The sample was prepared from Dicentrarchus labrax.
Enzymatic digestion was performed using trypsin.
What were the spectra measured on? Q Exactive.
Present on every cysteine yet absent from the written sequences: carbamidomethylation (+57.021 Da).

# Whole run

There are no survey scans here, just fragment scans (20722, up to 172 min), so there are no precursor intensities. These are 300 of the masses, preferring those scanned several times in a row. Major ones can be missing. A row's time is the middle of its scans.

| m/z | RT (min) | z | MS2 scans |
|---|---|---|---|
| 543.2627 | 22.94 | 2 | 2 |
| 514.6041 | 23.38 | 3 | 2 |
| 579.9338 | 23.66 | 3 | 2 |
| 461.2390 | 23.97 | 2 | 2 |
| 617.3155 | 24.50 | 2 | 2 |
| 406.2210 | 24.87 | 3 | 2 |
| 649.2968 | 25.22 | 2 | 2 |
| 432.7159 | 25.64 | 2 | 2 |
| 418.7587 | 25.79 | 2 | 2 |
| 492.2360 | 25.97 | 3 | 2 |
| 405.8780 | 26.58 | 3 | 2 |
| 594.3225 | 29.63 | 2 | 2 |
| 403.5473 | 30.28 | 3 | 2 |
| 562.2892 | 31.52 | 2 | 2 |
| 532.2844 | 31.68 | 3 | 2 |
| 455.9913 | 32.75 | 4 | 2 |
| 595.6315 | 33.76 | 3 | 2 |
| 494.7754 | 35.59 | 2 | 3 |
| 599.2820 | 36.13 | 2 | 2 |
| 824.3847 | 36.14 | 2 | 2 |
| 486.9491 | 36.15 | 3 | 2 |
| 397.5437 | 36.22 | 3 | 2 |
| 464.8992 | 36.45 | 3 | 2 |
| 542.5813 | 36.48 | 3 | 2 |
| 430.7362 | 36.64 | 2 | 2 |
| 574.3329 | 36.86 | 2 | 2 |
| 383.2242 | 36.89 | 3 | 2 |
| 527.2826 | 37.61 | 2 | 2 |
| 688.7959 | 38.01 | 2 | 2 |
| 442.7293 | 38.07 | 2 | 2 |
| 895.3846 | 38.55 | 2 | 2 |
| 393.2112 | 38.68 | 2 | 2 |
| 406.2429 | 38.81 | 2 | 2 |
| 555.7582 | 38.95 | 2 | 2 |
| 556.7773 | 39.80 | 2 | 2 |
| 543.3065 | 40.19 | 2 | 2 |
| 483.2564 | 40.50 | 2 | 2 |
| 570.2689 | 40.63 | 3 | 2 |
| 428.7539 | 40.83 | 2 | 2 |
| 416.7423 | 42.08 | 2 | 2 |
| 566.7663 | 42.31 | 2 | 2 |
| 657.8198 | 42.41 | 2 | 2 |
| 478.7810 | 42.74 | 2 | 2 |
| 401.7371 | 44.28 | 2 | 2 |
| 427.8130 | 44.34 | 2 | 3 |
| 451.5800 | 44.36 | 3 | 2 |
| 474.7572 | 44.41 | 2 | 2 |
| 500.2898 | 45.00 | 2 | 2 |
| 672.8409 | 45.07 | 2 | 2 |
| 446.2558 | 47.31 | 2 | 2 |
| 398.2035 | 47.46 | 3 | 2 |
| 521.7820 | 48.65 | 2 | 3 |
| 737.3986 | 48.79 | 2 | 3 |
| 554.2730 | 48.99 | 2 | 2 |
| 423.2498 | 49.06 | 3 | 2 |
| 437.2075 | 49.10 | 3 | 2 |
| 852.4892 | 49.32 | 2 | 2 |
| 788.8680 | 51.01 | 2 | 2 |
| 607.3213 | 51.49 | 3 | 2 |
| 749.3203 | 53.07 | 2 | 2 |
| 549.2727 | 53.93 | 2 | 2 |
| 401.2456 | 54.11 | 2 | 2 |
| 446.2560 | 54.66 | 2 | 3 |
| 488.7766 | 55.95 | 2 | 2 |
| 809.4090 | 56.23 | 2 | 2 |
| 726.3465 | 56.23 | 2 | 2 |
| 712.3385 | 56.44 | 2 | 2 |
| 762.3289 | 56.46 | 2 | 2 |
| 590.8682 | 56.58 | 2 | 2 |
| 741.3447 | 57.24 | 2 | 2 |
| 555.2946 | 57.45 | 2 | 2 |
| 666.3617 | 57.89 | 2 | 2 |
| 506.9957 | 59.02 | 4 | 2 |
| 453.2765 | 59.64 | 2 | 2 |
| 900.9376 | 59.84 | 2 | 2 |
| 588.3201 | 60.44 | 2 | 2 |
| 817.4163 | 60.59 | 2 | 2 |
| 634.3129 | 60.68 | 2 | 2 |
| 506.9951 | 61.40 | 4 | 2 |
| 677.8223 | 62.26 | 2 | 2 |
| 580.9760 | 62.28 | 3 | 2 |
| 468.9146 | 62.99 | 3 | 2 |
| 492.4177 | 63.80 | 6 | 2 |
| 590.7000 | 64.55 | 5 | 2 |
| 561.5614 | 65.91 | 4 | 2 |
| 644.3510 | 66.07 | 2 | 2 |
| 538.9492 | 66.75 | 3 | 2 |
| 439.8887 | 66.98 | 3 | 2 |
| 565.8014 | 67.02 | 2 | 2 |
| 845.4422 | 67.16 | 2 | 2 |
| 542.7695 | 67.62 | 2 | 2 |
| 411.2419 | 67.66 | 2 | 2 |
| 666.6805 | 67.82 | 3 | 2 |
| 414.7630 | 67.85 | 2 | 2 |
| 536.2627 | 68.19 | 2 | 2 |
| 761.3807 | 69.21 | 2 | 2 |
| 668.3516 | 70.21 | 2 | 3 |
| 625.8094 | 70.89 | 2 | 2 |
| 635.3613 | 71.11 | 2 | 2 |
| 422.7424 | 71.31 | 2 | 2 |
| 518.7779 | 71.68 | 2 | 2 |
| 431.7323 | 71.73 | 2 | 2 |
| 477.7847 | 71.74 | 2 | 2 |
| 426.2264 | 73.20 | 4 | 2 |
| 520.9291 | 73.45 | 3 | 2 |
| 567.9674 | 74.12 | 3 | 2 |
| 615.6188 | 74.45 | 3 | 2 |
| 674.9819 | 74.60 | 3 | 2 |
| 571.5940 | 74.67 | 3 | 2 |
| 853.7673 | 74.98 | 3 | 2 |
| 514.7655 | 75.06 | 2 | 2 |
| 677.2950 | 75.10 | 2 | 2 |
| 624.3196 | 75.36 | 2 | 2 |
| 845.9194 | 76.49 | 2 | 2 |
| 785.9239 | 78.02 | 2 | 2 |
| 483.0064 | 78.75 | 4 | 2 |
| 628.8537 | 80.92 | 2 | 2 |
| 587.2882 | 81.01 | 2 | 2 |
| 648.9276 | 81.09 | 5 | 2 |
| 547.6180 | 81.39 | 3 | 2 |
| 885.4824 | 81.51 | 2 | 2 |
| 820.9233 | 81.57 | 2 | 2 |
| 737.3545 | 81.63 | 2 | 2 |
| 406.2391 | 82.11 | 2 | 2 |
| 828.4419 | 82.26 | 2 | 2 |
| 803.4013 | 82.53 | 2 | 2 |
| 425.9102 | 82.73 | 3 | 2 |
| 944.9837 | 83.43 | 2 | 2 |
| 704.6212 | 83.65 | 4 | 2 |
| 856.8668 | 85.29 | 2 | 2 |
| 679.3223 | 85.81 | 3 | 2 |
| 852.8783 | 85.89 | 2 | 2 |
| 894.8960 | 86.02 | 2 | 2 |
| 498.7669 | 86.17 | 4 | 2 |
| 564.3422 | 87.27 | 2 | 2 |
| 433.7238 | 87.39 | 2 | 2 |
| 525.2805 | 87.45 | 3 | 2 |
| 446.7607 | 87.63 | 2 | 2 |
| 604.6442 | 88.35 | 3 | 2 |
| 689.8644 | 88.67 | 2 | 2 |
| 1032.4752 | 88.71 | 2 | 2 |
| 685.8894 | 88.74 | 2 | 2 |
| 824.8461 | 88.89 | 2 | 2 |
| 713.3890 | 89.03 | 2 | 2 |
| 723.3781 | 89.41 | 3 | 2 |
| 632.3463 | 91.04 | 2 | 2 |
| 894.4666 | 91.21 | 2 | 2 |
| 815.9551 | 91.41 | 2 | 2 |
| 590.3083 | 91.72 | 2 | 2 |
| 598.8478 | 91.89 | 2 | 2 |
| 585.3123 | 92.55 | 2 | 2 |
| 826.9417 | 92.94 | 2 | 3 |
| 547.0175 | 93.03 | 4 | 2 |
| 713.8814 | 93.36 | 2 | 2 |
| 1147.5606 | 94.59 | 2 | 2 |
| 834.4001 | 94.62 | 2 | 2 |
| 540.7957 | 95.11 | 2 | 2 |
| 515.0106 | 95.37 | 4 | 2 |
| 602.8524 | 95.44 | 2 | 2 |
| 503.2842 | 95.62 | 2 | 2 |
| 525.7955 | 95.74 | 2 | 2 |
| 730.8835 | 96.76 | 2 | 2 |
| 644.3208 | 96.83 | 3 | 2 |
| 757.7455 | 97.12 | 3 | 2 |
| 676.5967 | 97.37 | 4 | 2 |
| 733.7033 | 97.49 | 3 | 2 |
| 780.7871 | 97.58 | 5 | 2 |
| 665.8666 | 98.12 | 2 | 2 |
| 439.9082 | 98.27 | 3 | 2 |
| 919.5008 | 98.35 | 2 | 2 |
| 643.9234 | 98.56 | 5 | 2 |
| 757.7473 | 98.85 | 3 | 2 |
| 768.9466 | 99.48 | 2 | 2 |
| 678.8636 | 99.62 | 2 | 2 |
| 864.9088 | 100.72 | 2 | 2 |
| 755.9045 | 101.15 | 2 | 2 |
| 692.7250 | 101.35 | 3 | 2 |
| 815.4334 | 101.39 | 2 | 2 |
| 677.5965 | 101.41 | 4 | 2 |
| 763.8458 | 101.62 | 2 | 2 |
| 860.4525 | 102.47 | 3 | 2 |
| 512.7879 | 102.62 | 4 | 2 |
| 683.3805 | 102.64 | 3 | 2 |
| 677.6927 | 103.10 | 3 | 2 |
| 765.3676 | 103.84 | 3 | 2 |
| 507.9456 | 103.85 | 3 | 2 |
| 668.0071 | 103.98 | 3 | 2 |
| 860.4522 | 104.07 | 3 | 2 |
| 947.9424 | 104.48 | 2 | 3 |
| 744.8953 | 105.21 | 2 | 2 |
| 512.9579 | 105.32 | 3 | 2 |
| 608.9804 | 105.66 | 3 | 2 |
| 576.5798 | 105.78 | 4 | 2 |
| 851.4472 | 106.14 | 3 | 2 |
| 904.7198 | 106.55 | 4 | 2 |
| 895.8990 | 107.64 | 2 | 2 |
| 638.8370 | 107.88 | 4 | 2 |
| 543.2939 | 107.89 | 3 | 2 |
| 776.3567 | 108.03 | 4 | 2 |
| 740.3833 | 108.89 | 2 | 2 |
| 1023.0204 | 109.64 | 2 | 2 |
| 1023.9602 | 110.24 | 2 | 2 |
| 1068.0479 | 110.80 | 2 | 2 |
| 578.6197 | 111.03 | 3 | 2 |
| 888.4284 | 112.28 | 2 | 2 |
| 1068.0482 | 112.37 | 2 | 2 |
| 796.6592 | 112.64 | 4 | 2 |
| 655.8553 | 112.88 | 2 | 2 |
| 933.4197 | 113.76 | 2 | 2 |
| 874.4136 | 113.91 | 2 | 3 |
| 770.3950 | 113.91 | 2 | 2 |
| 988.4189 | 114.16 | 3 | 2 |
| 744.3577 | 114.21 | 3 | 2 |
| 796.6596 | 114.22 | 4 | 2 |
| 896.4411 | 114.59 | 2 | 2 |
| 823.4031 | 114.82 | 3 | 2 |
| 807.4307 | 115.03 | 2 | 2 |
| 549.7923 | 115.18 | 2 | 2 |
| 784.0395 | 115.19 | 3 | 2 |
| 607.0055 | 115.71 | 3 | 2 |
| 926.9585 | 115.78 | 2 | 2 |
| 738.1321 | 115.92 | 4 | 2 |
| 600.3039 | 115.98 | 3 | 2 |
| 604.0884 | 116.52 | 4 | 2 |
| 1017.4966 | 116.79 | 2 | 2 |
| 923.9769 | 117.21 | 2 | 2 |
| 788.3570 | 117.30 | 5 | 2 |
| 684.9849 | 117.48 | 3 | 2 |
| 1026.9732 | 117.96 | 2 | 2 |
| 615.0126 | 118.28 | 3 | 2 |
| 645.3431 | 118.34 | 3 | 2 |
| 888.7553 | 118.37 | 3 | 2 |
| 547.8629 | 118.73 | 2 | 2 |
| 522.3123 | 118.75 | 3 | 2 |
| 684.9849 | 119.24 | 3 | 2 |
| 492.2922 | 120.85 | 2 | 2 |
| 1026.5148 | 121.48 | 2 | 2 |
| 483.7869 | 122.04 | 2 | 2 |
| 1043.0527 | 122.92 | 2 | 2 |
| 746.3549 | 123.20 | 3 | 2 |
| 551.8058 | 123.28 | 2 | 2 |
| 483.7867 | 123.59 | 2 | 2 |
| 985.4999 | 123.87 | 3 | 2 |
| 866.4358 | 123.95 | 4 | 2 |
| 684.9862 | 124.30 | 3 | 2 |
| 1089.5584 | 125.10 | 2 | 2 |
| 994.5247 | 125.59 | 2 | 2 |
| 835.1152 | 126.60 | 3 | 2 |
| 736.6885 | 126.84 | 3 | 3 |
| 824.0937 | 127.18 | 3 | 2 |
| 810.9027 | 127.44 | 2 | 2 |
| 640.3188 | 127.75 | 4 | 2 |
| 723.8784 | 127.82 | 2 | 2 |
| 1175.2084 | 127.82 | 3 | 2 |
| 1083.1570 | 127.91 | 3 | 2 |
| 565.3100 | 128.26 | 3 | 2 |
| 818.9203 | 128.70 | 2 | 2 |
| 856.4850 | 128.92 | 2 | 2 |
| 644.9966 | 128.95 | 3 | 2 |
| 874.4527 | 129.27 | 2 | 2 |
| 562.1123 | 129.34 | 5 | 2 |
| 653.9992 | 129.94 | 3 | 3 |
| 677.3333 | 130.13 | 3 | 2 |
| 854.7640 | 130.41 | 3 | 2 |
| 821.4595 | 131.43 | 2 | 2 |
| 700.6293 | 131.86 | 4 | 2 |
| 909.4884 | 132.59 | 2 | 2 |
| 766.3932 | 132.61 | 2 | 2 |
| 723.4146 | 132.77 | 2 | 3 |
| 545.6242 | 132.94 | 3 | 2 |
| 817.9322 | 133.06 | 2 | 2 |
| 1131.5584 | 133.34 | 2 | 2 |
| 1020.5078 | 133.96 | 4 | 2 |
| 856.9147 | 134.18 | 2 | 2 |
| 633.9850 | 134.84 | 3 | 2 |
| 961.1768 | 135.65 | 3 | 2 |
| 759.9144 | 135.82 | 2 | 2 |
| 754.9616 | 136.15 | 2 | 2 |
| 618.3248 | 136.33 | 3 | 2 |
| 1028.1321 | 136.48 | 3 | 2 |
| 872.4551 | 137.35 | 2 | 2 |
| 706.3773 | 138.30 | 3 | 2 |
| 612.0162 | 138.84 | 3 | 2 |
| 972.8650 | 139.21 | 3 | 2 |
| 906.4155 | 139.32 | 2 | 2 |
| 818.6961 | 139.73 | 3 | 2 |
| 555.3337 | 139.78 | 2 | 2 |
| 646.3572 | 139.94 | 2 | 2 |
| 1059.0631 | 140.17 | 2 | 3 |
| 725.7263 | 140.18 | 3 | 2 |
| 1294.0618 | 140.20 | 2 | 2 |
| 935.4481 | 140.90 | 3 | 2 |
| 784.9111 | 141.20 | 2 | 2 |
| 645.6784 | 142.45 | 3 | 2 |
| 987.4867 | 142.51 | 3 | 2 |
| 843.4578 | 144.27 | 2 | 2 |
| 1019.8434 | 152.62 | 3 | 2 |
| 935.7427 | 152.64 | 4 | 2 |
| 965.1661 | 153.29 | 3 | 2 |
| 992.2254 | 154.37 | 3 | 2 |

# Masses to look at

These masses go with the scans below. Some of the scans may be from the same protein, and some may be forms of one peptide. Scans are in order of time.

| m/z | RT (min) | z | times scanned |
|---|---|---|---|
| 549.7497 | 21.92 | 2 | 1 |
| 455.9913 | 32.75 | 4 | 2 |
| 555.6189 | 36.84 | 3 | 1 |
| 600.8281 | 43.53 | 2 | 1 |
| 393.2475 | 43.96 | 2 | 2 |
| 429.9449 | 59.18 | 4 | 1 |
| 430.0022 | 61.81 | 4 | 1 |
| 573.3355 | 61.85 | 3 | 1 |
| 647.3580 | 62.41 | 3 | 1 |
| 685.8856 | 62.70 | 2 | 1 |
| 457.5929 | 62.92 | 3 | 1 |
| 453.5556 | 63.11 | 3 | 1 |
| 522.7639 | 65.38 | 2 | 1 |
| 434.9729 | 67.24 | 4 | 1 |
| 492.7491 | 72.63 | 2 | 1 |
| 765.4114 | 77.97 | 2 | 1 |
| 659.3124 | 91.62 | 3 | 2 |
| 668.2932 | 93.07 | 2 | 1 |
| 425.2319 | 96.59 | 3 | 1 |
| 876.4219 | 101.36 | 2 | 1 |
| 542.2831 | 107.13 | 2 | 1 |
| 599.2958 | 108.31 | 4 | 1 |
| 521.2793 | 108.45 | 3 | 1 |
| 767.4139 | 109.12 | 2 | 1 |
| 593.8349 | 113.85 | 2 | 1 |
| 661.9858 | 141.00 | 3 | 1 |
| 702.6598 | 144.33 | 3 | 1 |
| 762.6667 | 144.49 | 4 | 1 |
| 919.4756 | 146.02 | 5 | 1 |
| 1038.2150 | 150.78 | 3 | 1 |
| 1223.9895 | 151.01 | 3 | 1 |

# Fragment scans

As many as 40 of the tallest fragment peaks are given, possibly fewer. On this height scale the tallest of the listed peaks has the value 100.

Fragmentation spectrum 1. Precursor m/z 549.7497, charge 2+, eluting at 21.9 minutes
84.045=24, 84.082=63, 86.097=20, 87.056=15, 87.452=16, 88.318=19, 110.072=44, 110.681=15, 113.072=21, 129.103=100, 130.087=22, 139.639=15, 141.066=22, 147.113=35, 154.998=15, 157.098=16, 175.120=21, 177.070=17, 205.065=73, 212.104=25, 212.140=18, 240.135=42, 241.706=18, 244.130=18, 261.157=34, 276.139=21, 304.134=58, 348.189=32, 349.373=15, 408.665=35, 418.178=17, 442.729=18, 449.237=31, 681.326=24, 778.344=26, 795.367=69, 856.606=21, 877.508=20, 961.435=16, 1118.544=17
Annotation:
mz,ion
147.11,y1 +K
261.16,y2 +N
348.19,y3 +S
449.24,y4 +T
681.33,y6 +MT
795.37,y7 +N
205.07,b2 +M[+15.9949]G
304.13,b3 +V
418.18,b4 +N
129.10,y1-18
130.09,y1-17
244.13,y2-17
778.34,y7-17
141.07,b2-64
240.14,b3-64
177.07,a2
276.14,a3
157.10,internal GV
84.08,imm. K-17
87.06,imm. N
Interpretation: M[+15.9949]GVNMTTSNK - 99%

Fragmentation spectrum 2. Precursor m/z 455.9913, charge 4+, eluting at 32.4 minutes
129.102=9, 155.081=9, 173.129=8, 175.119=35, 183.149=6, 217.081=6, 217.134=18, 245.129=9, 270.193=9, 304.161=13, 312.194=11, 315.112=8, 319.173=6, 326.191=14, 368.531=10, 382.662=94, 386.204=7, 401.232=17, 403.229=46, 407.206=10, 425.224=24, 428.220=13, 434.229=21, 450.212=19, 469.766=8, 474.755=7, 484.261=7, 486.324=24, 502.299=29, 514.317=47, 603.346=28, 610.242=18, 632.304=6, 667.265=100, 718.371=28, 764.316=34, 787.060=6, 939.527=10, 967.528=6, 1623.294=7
Annotation:
mz,ion
175.12,y1 +R
304.16,y2 +E
403.23,y3 +V
502.30,y4 +V
603.35,y5 +T
718.37,y6 +D
428.22,y7^2 +H
270.19,b2 +RL
401.23,b3 +M
514.32,b4 +L
326.19,b5^2 +H
434.23,b7^2 +ES
368.53,b9^3 +VH
386.20,y3-17
425.22,b7-18^2
474.76,b8-18^2
486.32,a4
217.08,internal ES
Interpretation: RLMLHESVHDTVVER - 99%

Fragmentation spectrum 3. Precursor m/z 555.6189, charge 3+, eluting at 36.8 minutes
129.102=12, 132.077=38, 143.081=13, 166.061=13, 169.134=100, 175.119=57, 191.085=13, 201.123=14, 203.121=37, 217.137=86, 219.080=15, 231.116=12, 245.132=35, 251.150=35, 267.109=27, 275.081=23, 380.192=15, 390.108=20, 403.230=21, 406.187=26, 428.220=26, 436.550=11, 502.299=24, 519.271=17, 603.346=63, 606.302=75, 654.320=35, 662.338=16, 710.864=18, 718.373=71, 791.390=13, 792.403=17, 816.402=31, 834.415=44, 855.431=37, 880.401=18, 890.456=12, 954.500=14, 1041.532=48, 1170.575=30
Relative to scan 2, the neutral mass is about 156.10 Da lighter. The peaks in common include scan 2's y1, y3, y4, y5, y6 and y7^2. Shifted by that mass: that scan's b3 to 245.13 (b2 here).
Annotation:
mz,ion
175.12,y1 +R
403.23,y3 +VE
502.30,y4 +V
603.35,y5 +T
718.37,y6 +D
855.43,y7 +H
428.22,y7^2
954.50,y8 +V
1041.53,y9 +S
1170.58,y10 +E
654.32,y11^2 +H
436.55,y11^3
710.86,y12^2 +L
245.13,b2 +LM
606.30,b5-18
792.40,b7-18
217.14,a2
201.12,internal TV
251.15,internal LH
267.11,internal HE
380.19,internal LHE
Interpretation: LMLHESVHDTVVER - 99%

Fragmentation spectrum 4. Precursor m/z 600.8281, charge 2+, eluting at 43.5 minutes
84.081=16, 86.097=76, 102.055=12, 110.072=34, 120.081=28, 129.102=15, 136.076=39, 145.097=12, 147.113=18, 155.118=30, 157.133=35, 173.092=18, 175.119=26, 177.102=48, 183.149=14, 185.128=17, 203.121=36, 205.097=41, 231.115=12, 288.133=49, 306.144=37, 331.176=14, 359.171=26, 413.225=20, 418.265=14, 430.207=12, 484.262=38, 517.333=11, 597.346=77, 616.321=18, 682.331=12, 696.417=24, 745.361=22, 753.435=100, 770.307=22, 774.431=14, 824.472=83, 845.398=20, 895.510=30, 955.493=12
Annotation:
mz,ion
175.12,y1 +R
413.23,y3 +TH
484.26,y4 +A
597.35,y5 +I
696.42,y6 +V
753.44,y7 +G
824.47,y8 +A
895.51,y9 +A
205.10,b2 +GF
306.14,b3 +T
288.13,b3-18
359.17,b4-18
430.21,b5-18
177.10,a2
145.10,internal TA-28
157.13,internal IA-28
173.09,internal TA
185.13,internal IA
86.10,imm. L/I
110.07,imm. H
120.08,imm. F
Interpretation: GFTAAGVIATHR - 99%
Likely interfering peptide: VMVHTNYPLEGQHFK [z=3] - y1 147.11, b2 231.12, y5 616.32, b6 682.33, y6 745.36, b7 845.40, y8 955.49

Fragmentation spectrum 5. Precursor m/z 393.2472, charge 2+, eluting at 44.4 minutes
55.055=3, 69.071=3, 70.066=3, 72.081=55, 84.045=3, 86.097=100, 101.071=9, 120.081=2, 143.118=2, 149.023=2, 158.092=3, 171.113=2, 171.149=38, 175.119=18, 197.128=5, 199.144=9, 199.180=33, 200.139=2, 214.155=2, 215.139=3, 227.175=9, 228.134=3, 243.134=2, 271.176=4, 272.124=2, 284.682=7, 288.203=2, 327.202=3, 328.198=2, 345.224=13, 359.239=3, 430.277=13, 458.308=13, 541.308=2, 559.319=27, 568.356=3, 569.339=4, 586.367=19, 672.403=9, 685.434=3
Annotation:
mz,ion
175.12,y1 +R
288.20,y2 +L
359.24,y3 +A
430.28,y4 +A
559.32,y5 +E
672.40,y6 +L
227.18,b2 +IL
158.09,y1-17
271.18,y2-17
541.31,y5-18
199.18,a2
215.14,internal LE-28
243.13,internal LE
272.12,internal EAA
84.05,imm. E-18
86.10,imm. L/I
Interpretation: ILEAALR - 95%

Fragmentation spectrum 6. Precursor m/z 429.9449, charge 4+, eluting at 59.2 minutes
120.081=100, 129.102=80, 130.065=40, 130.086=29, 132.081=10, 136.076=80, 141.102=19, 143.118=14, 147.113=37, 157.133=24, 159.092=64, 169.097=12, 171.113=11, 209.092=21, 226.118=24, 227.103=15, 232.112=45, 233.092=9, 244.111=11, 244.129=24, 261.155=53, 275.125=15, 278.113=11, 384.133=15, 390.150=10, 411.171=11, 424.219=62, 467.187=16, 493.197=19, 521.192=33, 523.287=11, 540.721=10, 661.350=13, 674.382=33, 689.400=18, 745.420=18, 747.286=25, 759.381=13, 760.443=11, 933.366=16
Annotation:
mz,ion
147.11,y1 +K
261.16,y2 +N
424.22,y3 +Y
523.29,y4 +V
384.13,b3 +MDH
521.19,b4 +H
747.29,b6 +PE
933.37,b7 +W
467.19,b7^2
540.72,b8^2 +F
129.10,y1-18
130.09,y1-17
244.13,y2-17
493.20,a4
209.09,internal PE-18
227.10,internal PE
275.13,internal HH
278.11,internal YN
390.15,internal DHH
120.08,imm. F
136.08,imm. Y
159.09,imm. W
Interpretation: MDHHPEWFNVYNK - 99%

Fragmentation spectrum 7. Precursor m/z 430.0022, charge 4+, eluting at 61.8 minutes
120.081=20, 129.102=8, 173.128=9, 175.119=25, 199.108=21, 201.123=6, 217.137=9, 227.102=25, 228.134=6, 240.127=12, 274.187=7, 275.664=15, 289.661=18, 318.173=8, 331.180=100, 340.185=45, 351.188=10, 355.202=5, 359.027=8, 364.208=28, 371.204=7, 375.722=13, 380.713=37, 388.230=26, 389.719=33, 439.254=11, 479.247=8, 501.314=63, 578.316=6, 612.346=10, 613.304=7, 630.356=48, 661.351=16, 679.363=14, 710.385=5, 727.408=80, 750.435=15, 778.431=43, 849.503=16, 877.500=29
Annotation:
mz,ion
175.12,y1 +R
274.19,y2 +V
388.23,y3 +N
501.31,y4 +I
630.36,y5 +E
727.41,y6 +P
364.21,y6^2
351.19,b3 +RGH
479.25,b4 +Q
240.13,b4^2
578.32,b5 +V
289.66,b5^2
679.36,b6 +T
340.19,b6^2
778.43,b7 +V
389.72,b7^2
877.50,b8 +V
439.25,b8^2
371.20,y3-17
612.35,y5-18
710.39,y6-17
355.20,y6-18^2
661.35,b6-18
331.18,b6-18^2
380.71,b7-18^2
750.44,a7
849.50,a8
173.13,internal VT-28
199.11,internal PE-28
201.12,internal VT
227.10,internal PE
228.13,internal QV
Interpretation: RGHQVTVVIPEINVR - 99%

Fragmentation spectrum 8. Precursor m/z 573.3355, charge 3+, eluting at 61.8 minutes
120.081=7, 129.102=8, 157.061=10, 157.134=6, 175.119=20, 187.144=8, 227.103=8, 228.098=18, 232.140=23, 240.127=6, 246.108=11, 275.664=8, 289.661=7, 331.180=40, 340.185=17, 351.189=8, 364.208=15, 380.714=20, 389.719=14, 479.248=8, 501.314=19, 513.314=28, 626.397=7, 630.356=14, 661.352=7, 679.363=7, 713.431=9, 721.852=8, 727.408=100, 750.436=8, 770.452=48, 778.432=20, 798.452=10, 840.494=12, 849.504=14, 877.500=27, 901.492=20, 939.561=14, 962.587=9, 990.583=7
Annotation:
mz,ion
175.12,y1 +R
501.31,y4 +INV
630.36,y5 +E
727.41,y6 +P
364.21,y6^2
840.49,y7 +I
939.56,y8 +V
351.19,b3 +RGH
479.25,b4 +Q
240.13,b4^2
289.66,b5^2 +V
679.36,b6 +T
340.19,b6^2
778.43,b7 +V
389.72,b7^2
877.50,b8 +V
990.58,b9 +I
661.35,b6-18
331.18,b6-18^2
380.71,b7-18^2
750.44,a7
849.50,a8
962.59,a9
227.10,internal PE
Interpretation: RGHQVTVVIPEINVR with an M+1 precursor - 99%

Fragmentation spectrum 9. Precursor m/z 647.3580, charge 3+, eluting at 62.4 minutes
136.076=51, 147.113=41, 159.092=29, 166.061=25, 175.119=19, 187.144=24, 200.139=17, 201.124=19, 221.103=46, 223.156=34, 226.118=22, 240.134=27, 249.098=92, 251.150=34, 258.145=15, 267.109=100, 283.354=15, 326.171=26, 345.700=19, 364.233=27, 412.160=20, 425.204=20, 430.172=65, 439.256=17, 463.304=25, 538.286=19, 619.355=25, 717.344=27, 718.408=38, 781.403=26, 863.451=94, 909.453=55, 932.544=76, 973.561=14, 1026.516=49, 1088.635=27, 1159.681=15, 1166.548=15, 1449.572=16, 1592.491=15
Annotation:
mz,ion
147.11,y1 +K
718.41,y6
932.54,y8 +TI
1088.64,y10 +GV
1159.68,y11 +A
251.15,b2 +HL
364.23,b3 +I
463.30,b4 +V
781.40,b7 +SCA
909.45,b9 +AG
223.16,a2
240.13,internal GVT-18
258.15,internal GVT
Interpretation: HLIVSCAAGVTINSIEKK - 99%

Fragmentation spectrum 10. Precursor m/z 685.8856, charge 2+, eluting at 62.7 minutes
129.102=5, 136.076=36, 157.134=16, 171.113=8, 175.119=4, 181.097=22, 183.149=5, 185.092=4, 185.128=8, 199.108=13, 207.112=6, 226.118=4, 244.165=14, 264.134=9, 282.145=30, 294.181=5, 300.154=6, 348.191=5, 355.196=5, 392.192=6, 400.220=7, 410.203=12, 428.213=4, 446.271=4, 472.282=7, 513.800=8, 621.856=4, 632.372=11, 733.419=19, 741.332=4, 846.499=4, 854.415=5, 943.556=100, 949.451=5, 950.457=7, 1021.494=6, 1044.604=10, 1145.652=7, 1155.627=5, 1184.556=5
Annotation:
mz,ion
175.12,y1 +R
446.27,y4 +AVT
632.37,y6 +SV
733.42,y7 +T
846.50,y8 +L
943.56,y9 +P
472.28,y9^2
1044.60,y10 +T
1145.65,y11 +T
621.86,y12^2 +P
226.12,b3 +GAP
428.21,b5 +TT
513.80,y10-18^2
410.20,b5-18
400.22,a5
171.11,internal VA
181.10,internal PT-18
199.11,internal PT
282.15,internal PTT-18
300.15,internal PTT
Interpretation: GAPTTPLTSVAVTR - 99%

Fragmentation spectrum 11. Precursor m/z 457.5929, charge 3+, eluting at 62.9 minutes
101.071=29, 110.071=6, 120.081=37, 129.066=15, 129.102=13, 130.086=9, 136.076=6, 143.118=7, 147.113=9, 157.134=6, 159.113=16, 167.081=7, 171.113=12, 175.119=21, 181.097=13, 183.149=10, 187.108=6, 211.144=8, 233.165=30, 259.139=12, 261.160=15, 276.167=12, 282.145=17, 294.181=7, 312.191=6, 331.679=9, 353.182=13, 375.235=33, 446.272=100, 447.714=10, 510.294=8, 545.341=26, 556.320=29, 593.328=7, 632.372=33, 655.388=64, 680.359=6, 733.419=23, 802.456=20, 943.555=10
Same neutral mass as scan 10, in a different charge state and at about the same time. Shared peaks include that scan's y1, y4, y6, y7 and y9.
Annotation:
mz,ion
175.12,y1 +R
276.17,y2 +T
375.24,y3 +V
446.27,y4 +A
545.34,y5 +V
632.37,y6 +S
733.42,y7 +T
943.56,y9 +PL
129.07,b2 +GA
259.14,y2-17
101.07,a2
143.12,internal VA-28
159.11,internal SV-28
171.11,internal VA
183.15,internal PL-28
187.11,internal SV
211.14,internal PL
294.18,internal TPL-18
312.19,internal TPL
510.29,internal PTTPL
Interpretation: GAPTTPLTSVAVTR - 99%

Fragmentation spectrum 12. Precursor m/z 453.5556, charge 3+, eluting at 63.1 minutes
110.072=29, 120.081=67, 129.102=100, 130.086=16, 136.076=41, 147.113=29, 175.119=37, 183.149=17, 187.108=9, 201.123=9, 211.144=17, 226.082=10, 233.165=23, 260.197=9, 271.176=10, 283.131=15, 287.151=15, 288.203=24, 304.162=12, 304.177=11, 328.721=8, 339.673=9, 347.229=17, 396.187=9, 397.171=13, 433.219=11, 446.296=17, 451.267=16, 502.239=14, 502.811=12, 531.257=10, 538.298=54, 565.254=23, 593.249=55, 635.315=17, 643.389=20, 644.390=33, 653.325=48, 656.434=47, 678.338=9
Annotation:
mz,ion
175.12,y1 +R
288.20,y2 +L
451.27,y3 +Y
538.30,y4 +S
653.33,y5 +D
304.18,b2 +FR
433.22,b3 +E
593.25,b4 +C
271.18,y2-17
635.32,y5-18
287.15,b2-17
565.25,a4
120.08,imm. F
136.08,imm. Y
Interpretation: FRECLDSYLR - 99%

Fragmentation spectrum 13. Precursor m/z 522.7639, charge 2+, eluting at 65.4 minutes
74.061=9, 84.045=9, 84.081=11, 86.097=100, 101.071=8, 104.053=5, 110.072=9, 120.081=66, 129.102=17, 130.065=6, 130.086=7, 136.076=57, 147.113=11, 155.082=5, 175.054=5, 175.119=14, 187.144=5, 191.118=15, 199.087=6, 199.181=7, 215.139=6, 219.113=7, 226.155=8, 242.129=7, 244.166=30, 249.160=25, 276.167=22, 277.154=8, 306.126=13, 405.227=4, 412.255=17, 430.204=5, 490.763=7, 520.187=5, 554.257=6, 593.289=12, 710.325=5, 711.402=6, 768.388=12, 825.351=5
Annotation:
mz,ion
147.11,y1 +K
244.17,y2 +P
412.26,y4 +PA
711.40,y7 +ADI
520.19,b4
129.10,y1-18
130.09,y1-17
226.16,y2-18
306.13,a2
490.76,prec-64^2
84.08,imm. K-17
86.10,imm. L/I
104.05,imm. M
Interpretation: M[+15.9949]WADIPAPK - 98%

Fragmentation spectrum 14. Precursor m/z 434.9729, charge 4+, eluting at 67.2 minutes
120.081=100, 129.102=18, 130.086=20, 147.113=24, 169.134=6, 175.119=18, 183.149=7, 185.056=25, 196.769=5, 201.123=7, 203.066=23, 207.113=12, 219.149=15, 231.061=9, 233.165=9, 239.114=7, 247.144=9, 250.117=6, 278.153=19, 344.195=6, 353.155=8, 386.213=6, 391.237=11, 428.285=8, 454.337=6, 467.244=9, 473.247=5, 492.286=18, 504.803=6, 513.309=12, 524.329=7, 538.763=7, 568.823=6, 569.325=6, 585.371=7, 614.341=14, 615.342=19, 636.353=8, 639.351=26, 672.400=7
Annotation:
mz,ion
147.11,y1 +K
278.15,y2 +M
391.24,y3 +I
386.21,y6^2 +HKD
473.25,y8^2 +SS
538.76,y9^2 +M
247.14,b2 +VF
129.10,y1-18
130.09,y1-17
219.15,a2
120.08,imm. F
Interpretation: VFIDSVMSSHKDIMK - 99%

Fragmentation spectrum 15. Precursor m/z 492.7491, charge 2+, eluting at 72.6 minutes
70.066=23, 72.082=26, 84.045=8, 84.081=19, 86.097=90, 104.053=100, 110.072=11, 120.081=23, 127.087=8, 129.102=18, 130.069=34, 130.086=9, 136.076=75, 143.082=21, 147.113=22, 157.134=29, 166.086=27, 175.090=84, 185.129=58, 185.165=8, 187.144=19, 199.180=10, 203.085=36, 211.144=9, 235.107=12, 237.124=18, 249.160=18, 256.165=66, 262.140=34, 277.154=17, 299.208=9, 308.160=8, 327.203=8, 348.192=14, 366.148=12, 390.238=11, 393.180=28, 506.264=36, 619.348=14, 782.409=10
Annotation:
mz,ion
147.11,y1 +K
262.14,y2 +D
393.18,y3 +M
506.26,y4 +L
619.35,y5 +I
782.41,y6 +Y
203.09,b2 +MA
366.15,b3 +Y
129.10,y1-18
130.09,y1-17
175.09,a2
235.11,internal AY
249.16,internal YI-28
277.15,internal YI
348.19,internal AYI
390.24,internal YIL
84.08,imm. K-17
86.10,imm. L/I
104.05,imm. M
136.08,imm. Y
Interpretation: MAYILMDK - 99%

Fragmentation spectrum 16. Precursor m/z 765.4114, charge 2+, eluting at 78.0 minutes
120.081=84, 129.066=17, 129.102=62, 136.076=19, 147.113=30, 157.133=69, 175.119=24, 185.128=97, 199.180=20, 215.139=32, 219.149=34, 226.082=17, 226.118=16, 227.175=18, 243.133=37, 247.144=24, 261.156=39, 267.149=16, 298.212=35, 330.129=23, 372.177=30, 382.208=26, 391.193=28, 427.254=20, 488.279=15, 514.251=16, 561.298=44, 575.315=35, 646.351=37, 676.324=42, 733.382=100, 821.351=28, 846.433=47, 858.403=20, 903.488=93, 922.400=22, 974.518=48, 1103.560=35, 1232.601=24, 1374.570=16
Annotation:
mz,ion
147.11,y1 +K
261.16,y2 +N
488.28,y4 +NI
575.32,y5 +S
646.35,y6 +A
733.38,y7 +S
903.49,y9 +GL
974.52,y10 +A
1103.56,y11 +E
1232.60,y12 +E
185.13,b2 +AL
298.21,b3 +L
427.25,b4 +E
129.10,y1-18
157.13,a2
129.07,internal AG
199.18,internal LL-28
215.14,internal LE-28
227.18,internal LL
243.13,internal LE
330.13,internal EEA
372.18,internal LEE
Interpretation: ALLEEAGLSASNINK - 99%

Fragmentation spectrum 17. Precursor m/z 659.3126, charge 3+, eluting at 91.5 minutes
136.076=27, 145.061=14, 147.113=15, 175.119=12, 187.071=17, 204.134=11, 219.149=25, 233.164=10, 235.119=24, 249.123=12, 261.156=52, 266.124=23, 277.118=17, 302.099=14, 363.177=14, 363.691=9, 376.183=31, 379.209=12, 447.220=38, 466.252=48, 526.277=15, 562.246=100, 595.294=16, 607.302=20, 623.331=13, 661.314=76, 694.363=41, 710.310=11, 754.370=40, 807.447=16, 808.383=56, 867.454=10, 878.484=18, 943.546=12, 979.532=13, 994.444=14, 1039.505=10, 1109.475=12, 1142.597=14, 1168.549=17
Annotation: none made
Interpretation: no peptide assigned

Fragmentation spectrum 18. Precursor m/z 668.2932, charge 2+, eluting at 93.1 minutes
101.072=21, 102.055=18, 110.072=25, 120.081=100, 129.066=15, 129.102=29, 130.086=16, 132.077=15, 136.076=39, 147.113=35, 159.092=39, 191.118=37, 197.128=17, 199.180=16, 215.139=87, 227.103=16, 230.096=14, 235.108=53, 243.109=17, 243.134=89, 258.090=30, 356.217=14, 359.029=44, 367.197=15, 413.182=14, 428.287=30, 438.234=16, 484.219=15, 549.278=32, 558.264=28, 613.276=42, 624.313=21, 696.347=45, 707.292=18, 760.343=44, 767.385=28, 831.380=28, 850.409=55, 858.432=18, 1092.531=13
Annotation:
mz,ion
613.28,y5
760.34,y6 +F
831.38,y7 +A
549.28,y5-64
696.35,y6-64
767.39,y7-64
235.11,a2
101.07,imm. Q
120.08,imm. F
Interpretation: DFNQAFGFM[+15.9949]SR - 90%

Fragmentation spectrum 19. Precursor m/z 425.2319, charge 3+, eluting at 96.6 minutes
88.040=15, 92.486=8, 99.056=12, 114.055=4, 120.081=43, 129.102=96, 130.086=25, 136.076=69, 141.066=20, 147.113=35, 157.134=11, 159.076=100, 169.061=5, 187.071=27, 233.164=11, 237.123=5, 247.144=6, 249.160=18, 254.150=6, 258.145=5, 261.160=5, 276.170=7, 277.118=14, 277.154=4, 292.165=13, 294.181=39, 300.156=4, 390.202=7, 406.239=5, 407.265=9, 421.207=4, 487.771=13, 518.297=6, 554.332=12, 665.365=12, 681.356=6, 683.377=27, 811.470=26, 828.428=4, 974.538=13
Annotation:
mz,ion
147.11,y1 +K
294.18,y2 +F
407.27,y3 +I
554.33,y4 +F
683.38,y5 +E
811.47,y6 +K
406.24,y6^2
974.54,y7 +Y
487.77,y7^2
187.07,b2 +DA
300.16,b3 +I
129.10,y1-18
130.09,y1-17
276.17,y2-18
277.15,y2-17
665.37,y5-18
169.06,b2-18
88.04,a1
159.08,a2
233.16,internal FI-28
258.15,internal KE
261.16,internal FI
277.12,internal EF
292.17,internal YK
390.20,internal EFI
421.21,internal YKE
518.30,internal KEFI
120.08,imm. F
136.08,imm. Y
Interpretation: DAIYKEFIFK - 99%

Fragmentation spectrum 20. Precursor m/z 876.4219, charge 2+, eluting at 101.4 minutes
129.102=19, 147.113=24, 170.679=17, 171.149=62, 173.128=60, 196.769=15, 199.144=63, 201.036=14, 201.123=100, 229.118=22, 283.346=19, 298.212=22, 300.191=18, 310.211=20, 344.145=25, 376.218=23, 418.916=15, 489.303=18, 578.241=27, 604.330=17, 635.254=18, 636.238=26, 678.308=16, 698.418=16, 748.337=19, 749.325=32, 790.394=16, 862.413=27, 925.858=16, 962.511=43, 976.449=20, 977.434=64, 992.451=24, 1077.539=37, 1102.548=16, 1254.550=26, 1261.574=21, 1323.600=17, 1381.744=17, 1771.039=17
Annotation:
mz,ion
147.11,y1 +K
376.22,y4 +SAA
489.30,y5 +I
604.33,y6 +D
962.51,y10
1077.54,y11 +D
1323.60,y13 +DM
201.12,b2 +SL
300.19,b3 +V
129.10,y1-18
173.13,a2
344.15,internal VED
Interpretation: SLVEDMDSGTLDISAAK - 99%

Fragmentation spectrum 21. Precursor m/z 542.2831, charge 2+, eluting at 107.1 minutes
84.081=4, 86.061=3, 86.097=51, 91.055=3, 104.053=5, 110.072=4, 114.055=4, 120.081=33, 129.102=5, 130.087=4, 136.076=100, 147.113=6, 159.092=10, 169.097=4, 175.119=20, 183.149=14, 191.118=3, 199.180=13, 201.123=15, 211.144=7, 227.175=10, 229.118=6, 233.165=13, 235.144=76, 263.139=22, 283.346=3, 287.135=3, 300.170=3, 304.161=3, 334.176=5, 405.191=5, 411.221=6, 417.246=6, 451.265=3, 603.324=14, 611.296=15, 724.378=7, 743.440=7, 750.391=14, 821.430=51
Annotation:
mz,ion
175.12,y1 +R
304.16,y2 +E
417.25,y3 +L
603.32,y4 +W
750.39,y5 +F
821.43,y6 +A
411.22,y6^2
263.14,b2 +YV
334.18,b3 +A
287.14,y2-17
235.14,a2
300.17,internal WL
405.19,internal AFW
86.10,imm. L/I
120.08,imm. F
136.08,imm. Y
159.09,imm. W
Interpretation: YVAFWLER - 99%

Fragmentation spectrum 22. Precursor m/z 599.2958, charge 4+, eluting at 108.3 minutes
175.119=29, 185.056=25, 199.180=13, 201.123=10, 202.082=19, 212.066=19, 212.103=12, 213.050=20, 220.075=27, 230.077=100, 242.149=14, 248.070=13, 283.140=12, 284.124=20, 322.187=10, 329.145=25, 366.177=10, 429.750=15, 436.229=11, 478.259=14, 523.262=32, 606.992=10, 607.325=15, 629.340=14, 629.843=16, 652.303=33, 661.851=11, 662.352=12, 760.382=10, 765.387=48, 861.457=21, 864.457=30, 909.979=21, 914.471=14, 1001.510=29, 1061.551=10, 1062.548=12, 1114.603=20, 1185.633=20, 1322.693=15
Annotation:
mz,ion
175.12,y1 +R
322.19,y2 +F
436.23,y4 +GG
523.26,y5 +S
652.30,y6 +E
765.39,y7 +L
864.46,y8 +V
1001.51,y9 +H
1114.60,y10 +L
1185.63,y11 +A
1322.69,y12 +H
661.85,y12^2
861.46,y17^2
909.98,y18^2 +P
606.99,y18^3
760.38,y22^3
230.08,b2 +DN
329.15,b3 +V
212.07,b2-18
213.05,b2-17
202.08,a2
212.10,internal PGG
220.08,internal CS-28
248.07,internal CS
283.14,internal PGGA
607.33,y18^3 M+1
662.35,y12^2 M+1
Interpretation: DNVCSPGGATIHALHVLESGGFR - 99%

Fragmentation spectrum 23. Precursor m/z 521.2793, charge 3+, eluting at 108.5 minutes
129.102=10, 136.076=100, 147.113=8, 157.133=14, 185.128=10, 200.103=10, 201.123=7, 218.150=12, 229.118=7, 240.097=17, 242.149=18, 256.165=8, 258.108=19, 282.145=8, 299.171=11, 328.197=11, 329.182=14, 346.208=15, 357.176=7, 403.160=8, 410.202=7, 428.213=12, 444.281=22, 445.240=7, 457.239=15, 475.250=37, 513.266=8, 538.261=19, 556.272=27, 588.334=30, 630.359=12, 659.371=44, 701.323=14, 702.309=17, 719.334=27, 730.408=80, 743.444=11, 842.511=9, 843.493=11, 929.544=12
Annotation:
mz,ion
147.11,y1 +K
218.15,y2 +A
346.21,y3 +Q
475.25,y4 +E
588.33,y5 +I
659.37,y6 +A
730.41,y7 +A
843.49,y8 +L
200.10,b2 +QA
299.17,b3 +V
428.21,b4 +E
556.27,b5 +Q
719.33,b6 +Y
129.10,y1-18
201.12,y2-17
328.20,y3-18
329.18,y3-17
457.24,y4-18
282.15,b3-17
410.20,b4-18
538.26,b5-18
701.32,b6-18
702.31,b6-17
157.13,internal LA-28
185.13,internal LA
229.12,internal VE
240.10,internal EQ-18
256.17,internal LAA
258.11,internal EQ
357.18,internal VEQ
136.08,imm. Y
Interpretation: QAVEQYLAAIEQAK - 99%

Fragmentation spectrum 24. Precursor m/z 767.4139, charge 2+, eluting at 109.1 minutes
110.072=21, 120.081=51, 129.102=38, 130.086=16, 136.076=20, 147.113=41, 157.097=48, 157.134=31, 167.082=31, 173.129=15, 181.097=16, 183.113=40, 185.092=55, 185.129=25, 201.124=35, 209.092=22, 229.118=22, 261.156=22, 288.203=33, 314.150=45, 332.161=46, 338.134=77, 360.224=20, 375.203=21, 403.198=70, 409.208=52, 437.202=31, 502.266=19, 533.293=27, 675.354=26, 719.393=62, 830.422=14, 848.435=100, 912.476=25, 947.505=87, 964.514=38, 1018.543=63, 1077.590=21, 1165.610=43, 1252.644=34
Annotation:
mz,ion
147.11,y1 +K
533.29,y5
719.39,y7 +SV
848.44,y8 +E
947.51,y9 +V
1018.54,y10 +A
1165.61,y11 +F
1252.64,y12 +S
675.35,y13^2 +P
185.13,b2 +IA
129.10,y1-18
130.09,y1-17
830.42,y8-18
157.13,a2
157.10,internal PS-28
167.08,internal PS-18
185.09,internal PS
201.12,internal VE-28
229.12,internal VE
314.15,internal PSF-18
332.16,internal PSF
403.20,internal APSF
502.27,internal PSFAV
120.08,imm. F
Interpretation: IAPSFAVESVSDALK - 99%

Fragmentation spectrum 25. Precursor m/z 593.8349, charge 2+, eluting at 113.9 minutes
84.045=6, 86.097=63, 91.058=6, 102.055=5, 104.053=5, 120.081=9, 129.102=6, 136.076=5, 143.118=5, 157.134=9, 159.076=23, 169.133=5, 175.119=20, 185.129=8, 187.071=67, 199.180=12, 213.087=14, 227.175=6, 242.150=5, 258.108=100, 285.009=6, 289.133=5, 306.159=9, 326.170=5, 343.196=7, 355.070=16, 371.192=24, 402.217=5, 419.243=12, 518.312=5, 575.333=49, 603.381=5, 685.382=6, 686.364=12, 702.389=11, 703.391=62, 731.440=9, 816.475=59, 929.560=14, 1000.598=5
Annotation:
mz,ion
175.12,y1 +R
306.16,y2 +M
419.24,y3 +L
518.31,y4 +V
575.33,y5 +G
703.39,y6 +Q
816.48,y7 +L
929.56,y8 +L
1000.60,y9 +A
187.07,b2 +DA
258.11,b3 +A
371.19,b4 +L
289.13,y2-17
402.22,y3-17
686.36,y6-17
159.08,a2
343.20,a4
157.13,internal AL-28
185.13,internal AL
199.18,internal LL-28
227.18,internal LL
242.15,internal LQ
84.05,imm. Q-17
86.10,imm. L/I
104.05,imm. M
Interpretation: DAALLQGVLMR - 99%

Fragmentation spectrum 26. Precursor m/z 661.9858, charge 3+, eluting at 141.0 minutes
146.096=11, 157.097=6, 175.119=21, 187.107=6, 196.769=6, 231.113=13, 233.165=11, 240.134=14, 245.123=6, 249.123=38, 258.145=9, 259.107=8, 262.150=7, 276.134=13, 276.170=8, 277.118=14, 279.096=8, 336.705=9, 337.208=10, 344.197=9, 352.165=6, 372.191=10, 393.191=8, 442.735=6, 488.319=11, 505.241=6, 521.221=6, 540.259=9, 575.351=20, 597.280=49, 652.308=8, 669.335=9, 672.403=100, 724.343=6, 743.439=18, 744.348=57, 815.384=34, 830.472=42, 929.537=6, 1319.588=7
Annotation:
mz,ion
175.12,y1 +R
262.15,y2 +S
393.19,y3 +M
540.26,y4 +F
597.28,y5 +G
744.35,y6 +F
815.38,y7 +A
1319.59,y11
724.34,y12^2 +K
277.12,b2 +EF
245.12,y2-17
259.11,b2-18
372.19,b3-18
249.12,a2
276.13,internal AFG
276.17,internal FK
352.17,internal FGF
505.24,internal KDFN
Interpretation: EFIFKDFNQAFGFMSR - 99%

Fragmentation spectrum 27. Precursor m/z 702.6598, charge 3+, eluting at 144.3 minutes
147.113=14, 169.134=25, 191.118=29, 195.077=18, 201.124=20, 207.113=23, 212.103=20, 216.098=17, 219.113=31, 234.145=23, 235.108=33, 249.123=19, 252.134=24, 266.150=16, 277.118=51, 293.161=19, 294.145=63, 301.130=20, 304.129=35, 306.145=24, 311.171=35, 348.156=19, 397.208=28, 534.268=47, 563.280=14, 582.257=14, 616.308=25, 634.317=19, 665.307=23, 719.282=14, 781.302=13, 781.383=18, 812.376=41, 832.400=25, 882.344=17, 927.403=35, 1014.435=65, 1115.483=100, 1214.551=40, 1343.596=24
Annotation:
mz,ion
147.11,y1 +K
234.15,y2 +S
397.21,y3 +Y
534.27,y4 +H
665.31,y5 +M
812.38,y6 +F
927.40,y7 +D
1014.44,y8 +S
1115.48,y9 +T
1214.55,y10 +V
1343.60,y11 +E
212.10,b2 +NP
311.17,b3 +V
616.31,b6 +SFA
195.08,b2-17
293.16,b3-18
294.15,b3-17
191.12,internal FA-28
201.12,internal VT
207.11,internal SF-28
219.11,internal FA
235.11,internal SF
249.12,internal FE-28
277.12,internal FE
301.13,internal HY
306.15,internal SFA
348.16,internal AFE
Interpretation: NPVSFAFEVTSDFMHYSK - 99%

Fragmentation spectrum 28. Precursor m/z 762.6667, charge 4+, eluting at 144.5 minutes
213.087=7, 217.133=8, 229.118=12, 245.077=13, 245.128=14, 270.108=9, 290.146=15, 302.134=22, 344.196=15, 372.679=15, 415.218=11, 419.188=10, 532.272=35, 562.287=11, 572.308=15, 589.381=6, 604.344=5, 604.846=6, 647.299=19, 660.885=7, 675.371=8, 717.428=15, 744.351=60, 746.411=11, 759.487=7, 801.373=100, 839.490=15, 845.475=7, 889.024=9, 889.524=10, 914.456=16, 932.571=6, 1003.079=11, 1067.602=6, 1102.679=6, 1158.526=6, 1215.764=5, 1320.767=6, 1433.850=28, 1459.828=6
Annotation:
mz,ion
290.15,y2 +DR
419.19,y3 +E
532.27,y4 +I
647.30,y5 +D
744.35,y6 +P
372.68,y6^2
801.37,y7 +G
914.46,y8 +I
1158.53,y10 +DE
302.13,b3 +SDV
415.22,b4 +L
562.29,b5 +F
675.37,b6 +L
746.41,b7 +A
845.48,b8 +V
604.34,b11^2 +KPH
1320.77,b12 +I
660.89,b12^2
1433.85,b13 +I
717.43,b13^2
839.49,b15^2 +PF
889.02,b16^2 +V
1003.08,b18^2 +LD
1067.60,b19^2 +E
213.09,internal PD
217.13,internal PF-28
229.12,internal LD
245.08,internal DE
245.13,internal PF
270.11,internal GPD
344.20,internal PFV
572.31,internal PFVLD
604.85,b11^2 M+1
889.52,b16^2 M+1
Interpretation: SDVLFLAVKPHIIPFVLDEIGPDIEDR - 99%

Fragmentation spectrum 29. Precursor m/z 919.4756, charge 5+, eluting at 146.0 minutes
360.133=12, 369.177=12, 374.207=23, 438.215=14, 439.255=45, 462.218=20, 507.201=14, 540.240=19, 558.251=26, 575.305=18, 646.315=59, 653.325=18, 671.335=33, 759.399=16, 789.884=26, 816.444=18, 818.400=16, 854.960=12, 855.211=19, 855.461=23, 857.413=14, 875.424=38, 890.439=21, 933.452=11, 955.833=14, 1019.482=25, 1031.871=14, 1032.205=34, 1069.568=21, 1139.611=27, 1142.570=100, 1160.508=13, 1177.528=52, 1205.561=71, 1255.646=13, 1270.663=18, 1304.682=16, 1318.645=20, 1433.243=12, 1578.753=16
Annotation: none made
Interpretation: no reliable match
Seems to contain ions of: LFPYIWEMLPSDATR [z=2] - y6 646.32, y7 759.40, y8 890.44, y9 1019.48, y10 1205.56, y11 1318.65, y13 1578.75

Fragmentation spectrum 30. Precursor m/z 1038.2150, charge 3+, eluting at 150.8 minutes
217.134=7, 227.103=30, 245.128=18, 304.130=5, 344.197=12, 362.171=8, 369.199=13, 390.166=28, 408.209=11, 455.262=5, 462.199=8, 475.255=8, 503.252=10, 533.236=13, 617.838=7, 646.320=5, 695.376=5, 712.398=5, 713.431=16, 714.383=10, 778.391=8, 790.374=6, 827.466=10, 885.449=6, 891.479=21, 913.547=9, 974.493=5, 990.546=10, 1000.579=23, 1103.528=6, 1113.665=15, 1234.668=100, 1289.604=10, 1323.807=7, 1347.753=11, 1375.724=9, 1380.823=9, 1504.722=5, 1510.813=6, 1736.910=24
Annotation: none made
Interpretation: not identified

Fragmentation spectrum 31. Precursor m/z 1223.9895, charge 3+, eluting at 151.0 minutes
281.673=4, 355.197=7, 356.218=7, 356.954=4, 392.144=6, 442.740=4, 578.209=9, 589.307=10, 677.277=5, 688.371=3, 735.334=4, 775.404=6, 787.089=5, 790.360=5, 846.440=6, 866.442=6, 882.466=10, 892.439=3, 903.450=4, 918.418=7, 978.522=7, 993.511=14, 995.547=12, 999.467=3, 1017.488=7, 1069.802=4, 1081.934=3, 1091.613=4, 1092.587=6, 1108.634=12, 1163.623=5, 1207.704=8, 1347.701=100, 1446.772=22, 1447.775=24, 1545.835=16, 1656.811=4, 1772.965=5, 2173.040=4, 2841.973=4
Annotation:
mz,ion
589.31,y6
688.37,y7 +V
775.40,y8 +S
846.44,y9 +A
993.51,y10 +F
1092.59,y11 +V
1163.62,y12 +A
1347.70,y14 +PS
1446.77,y15 +V
1545.84,y16 +V
1772.97,y18 +NL
356.22,b3 +LLE
882.47,b9
995.55,b10 +I
1108.63,b11 +I
1207.70,b12 +V
978.52,b10-17
1091.61,b11-17
355.20,internal VPSA
392.14,internal FED
1447.78,y15 M+1
Interpretation: LLELGGNNAIIVFEDADLNLVVPSAVFASVGTAGQR - 90%

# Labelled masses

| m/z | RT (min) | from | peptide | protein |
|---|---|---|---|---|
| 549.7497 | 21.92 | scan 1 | M[+15.9949]GVNMTTSNK | pycr1b |
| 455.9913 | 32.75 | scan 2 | RLMLHESVHDTVVER | aldh7a1 |
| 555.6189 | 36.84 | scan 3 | LMLHESVHDTVVER | aldh7a1 |
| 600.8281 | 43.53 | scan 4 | GFTAAGVIATHR | pycr1b |
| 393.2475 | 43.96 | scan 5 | ILEAALR | Cytochrome c oxidase subunit 5A, mitochondrial (A0A8C4FHF0) |
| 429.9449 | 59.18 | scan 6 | MDHHPEWFNVYNK | pcbd1 |
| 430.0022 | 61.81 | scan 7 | RGHQVTVVIPEINVR | glucuronosyltransferase (A0A8P4GFE8) |
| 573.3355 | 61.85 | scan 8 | RGHQVTVVIPEINVR with an M+1 precursor | glucuronosyltransferase (A0A8P4GFE8) |
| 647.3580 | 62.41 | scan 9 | HLIVSCAAGVTINSIEKK | pycr1b |
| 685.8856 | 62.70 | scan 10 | GAPTTPLTSVAVTR | aldh7a1 |
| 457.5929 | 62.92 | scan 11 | GAPTTPLTSVAVTR | aldh7a1 |
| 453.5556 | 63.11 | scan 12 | FRECLDSYLR | naa15a |
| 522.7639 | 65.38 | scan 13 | M[+15.9949]WADIPAPK | aldh7a1 |
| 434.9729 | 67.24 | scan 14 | VFIDSVMSSHKDIMK | glucuronosyltransferase (A0A8P4GFE8) |
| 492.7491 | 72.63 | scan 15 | MAYILMDK | gss |
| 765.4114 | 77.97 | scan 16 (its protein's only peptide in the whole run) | ALLEEAGLSASNINK | hspa14 (rests on one peptide) |
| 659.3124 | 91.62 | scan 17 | no label | - |
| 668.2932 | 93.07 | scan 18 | DFNQAFGFM[+15.9949]SR | pcbd1 |
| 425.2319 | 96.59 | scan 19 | DAIYKEFIFK | pcbd1 |
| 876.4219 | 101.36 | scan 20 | SLVEDMDSGTLDISAAK | fdxr |
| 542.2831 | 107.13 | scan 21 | YVAFWLER | mospd2 |
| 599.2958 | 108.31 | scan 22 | DNVCSPGGATIHALHVLESGGFR | pycr1b |
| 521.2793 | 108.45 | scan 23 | QAVEQYLAAIEQAK | aldh7a1 |
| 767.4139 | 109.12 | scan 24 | IAPSFAVESVSDALK | cps1 |
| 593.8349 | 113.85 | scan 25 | DAALLQGVLMR | gss |
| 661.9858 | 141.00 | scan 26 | EFIFKDFNQAFGFMSR | pcbd1 |
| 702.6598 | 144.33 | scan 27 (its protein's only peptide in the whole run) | NPVSFAFEVTSDFMHYSK | Pro-cathepsin H (A0A8C4F813) (rests on one peptide) |
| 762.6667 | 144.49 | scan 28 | SDVLFLAVKPHIIPFVLDEIGPDIEDR | pycr1b |
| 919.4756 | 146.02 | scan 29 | no label | - |
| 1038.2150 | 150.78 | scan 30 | no label | - |
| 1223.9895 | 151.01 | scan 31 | LLELGGNNAIIVFEDADLNLVVPSAVFASVGTAGQR | aldh7a1 |

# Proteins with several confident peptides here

- Scans 1, 4, 9, 22 and 28: 5 peptides of Pyrroline-5-carboxylate reductase (pycr1b, A0A8C4GR59). These scans cover residues 32-43, 62-71, 77-121 and 243-265 of its 337 residues.
- Scans 2, 3, 10, 11, 13, 23 and 31: 6 peptides of Alpha-aminoadipic semialdehyde dehydrogenase (aldh7a1, A0A8P4GDB5). These scans cover residues 104-112, 222-235, 297-332, 338-352 and 379-392 of its 542 residues.
- Scans 6, 18, 19 and 26: 4 peptides of Pterin-4-alpha-carbinolamine dehydratase (pcbd1, A0A8C4E9V4). These scans cover residues 32-52 and 60-72 of its 102 residues.
- Scans 7, 8 and 14: 2 peptides of glucuronosyltransferase (LOC127363941, A0A8P4GFE8). These scans cover residues 87-101 and 120-134 of its 557 residues.
- Scans 15 and 25: 2 peptides of Glutathione synthetase (gss, A0A8C4F825). These scans cover residues 27-37 and 397-404 of its 478 residues.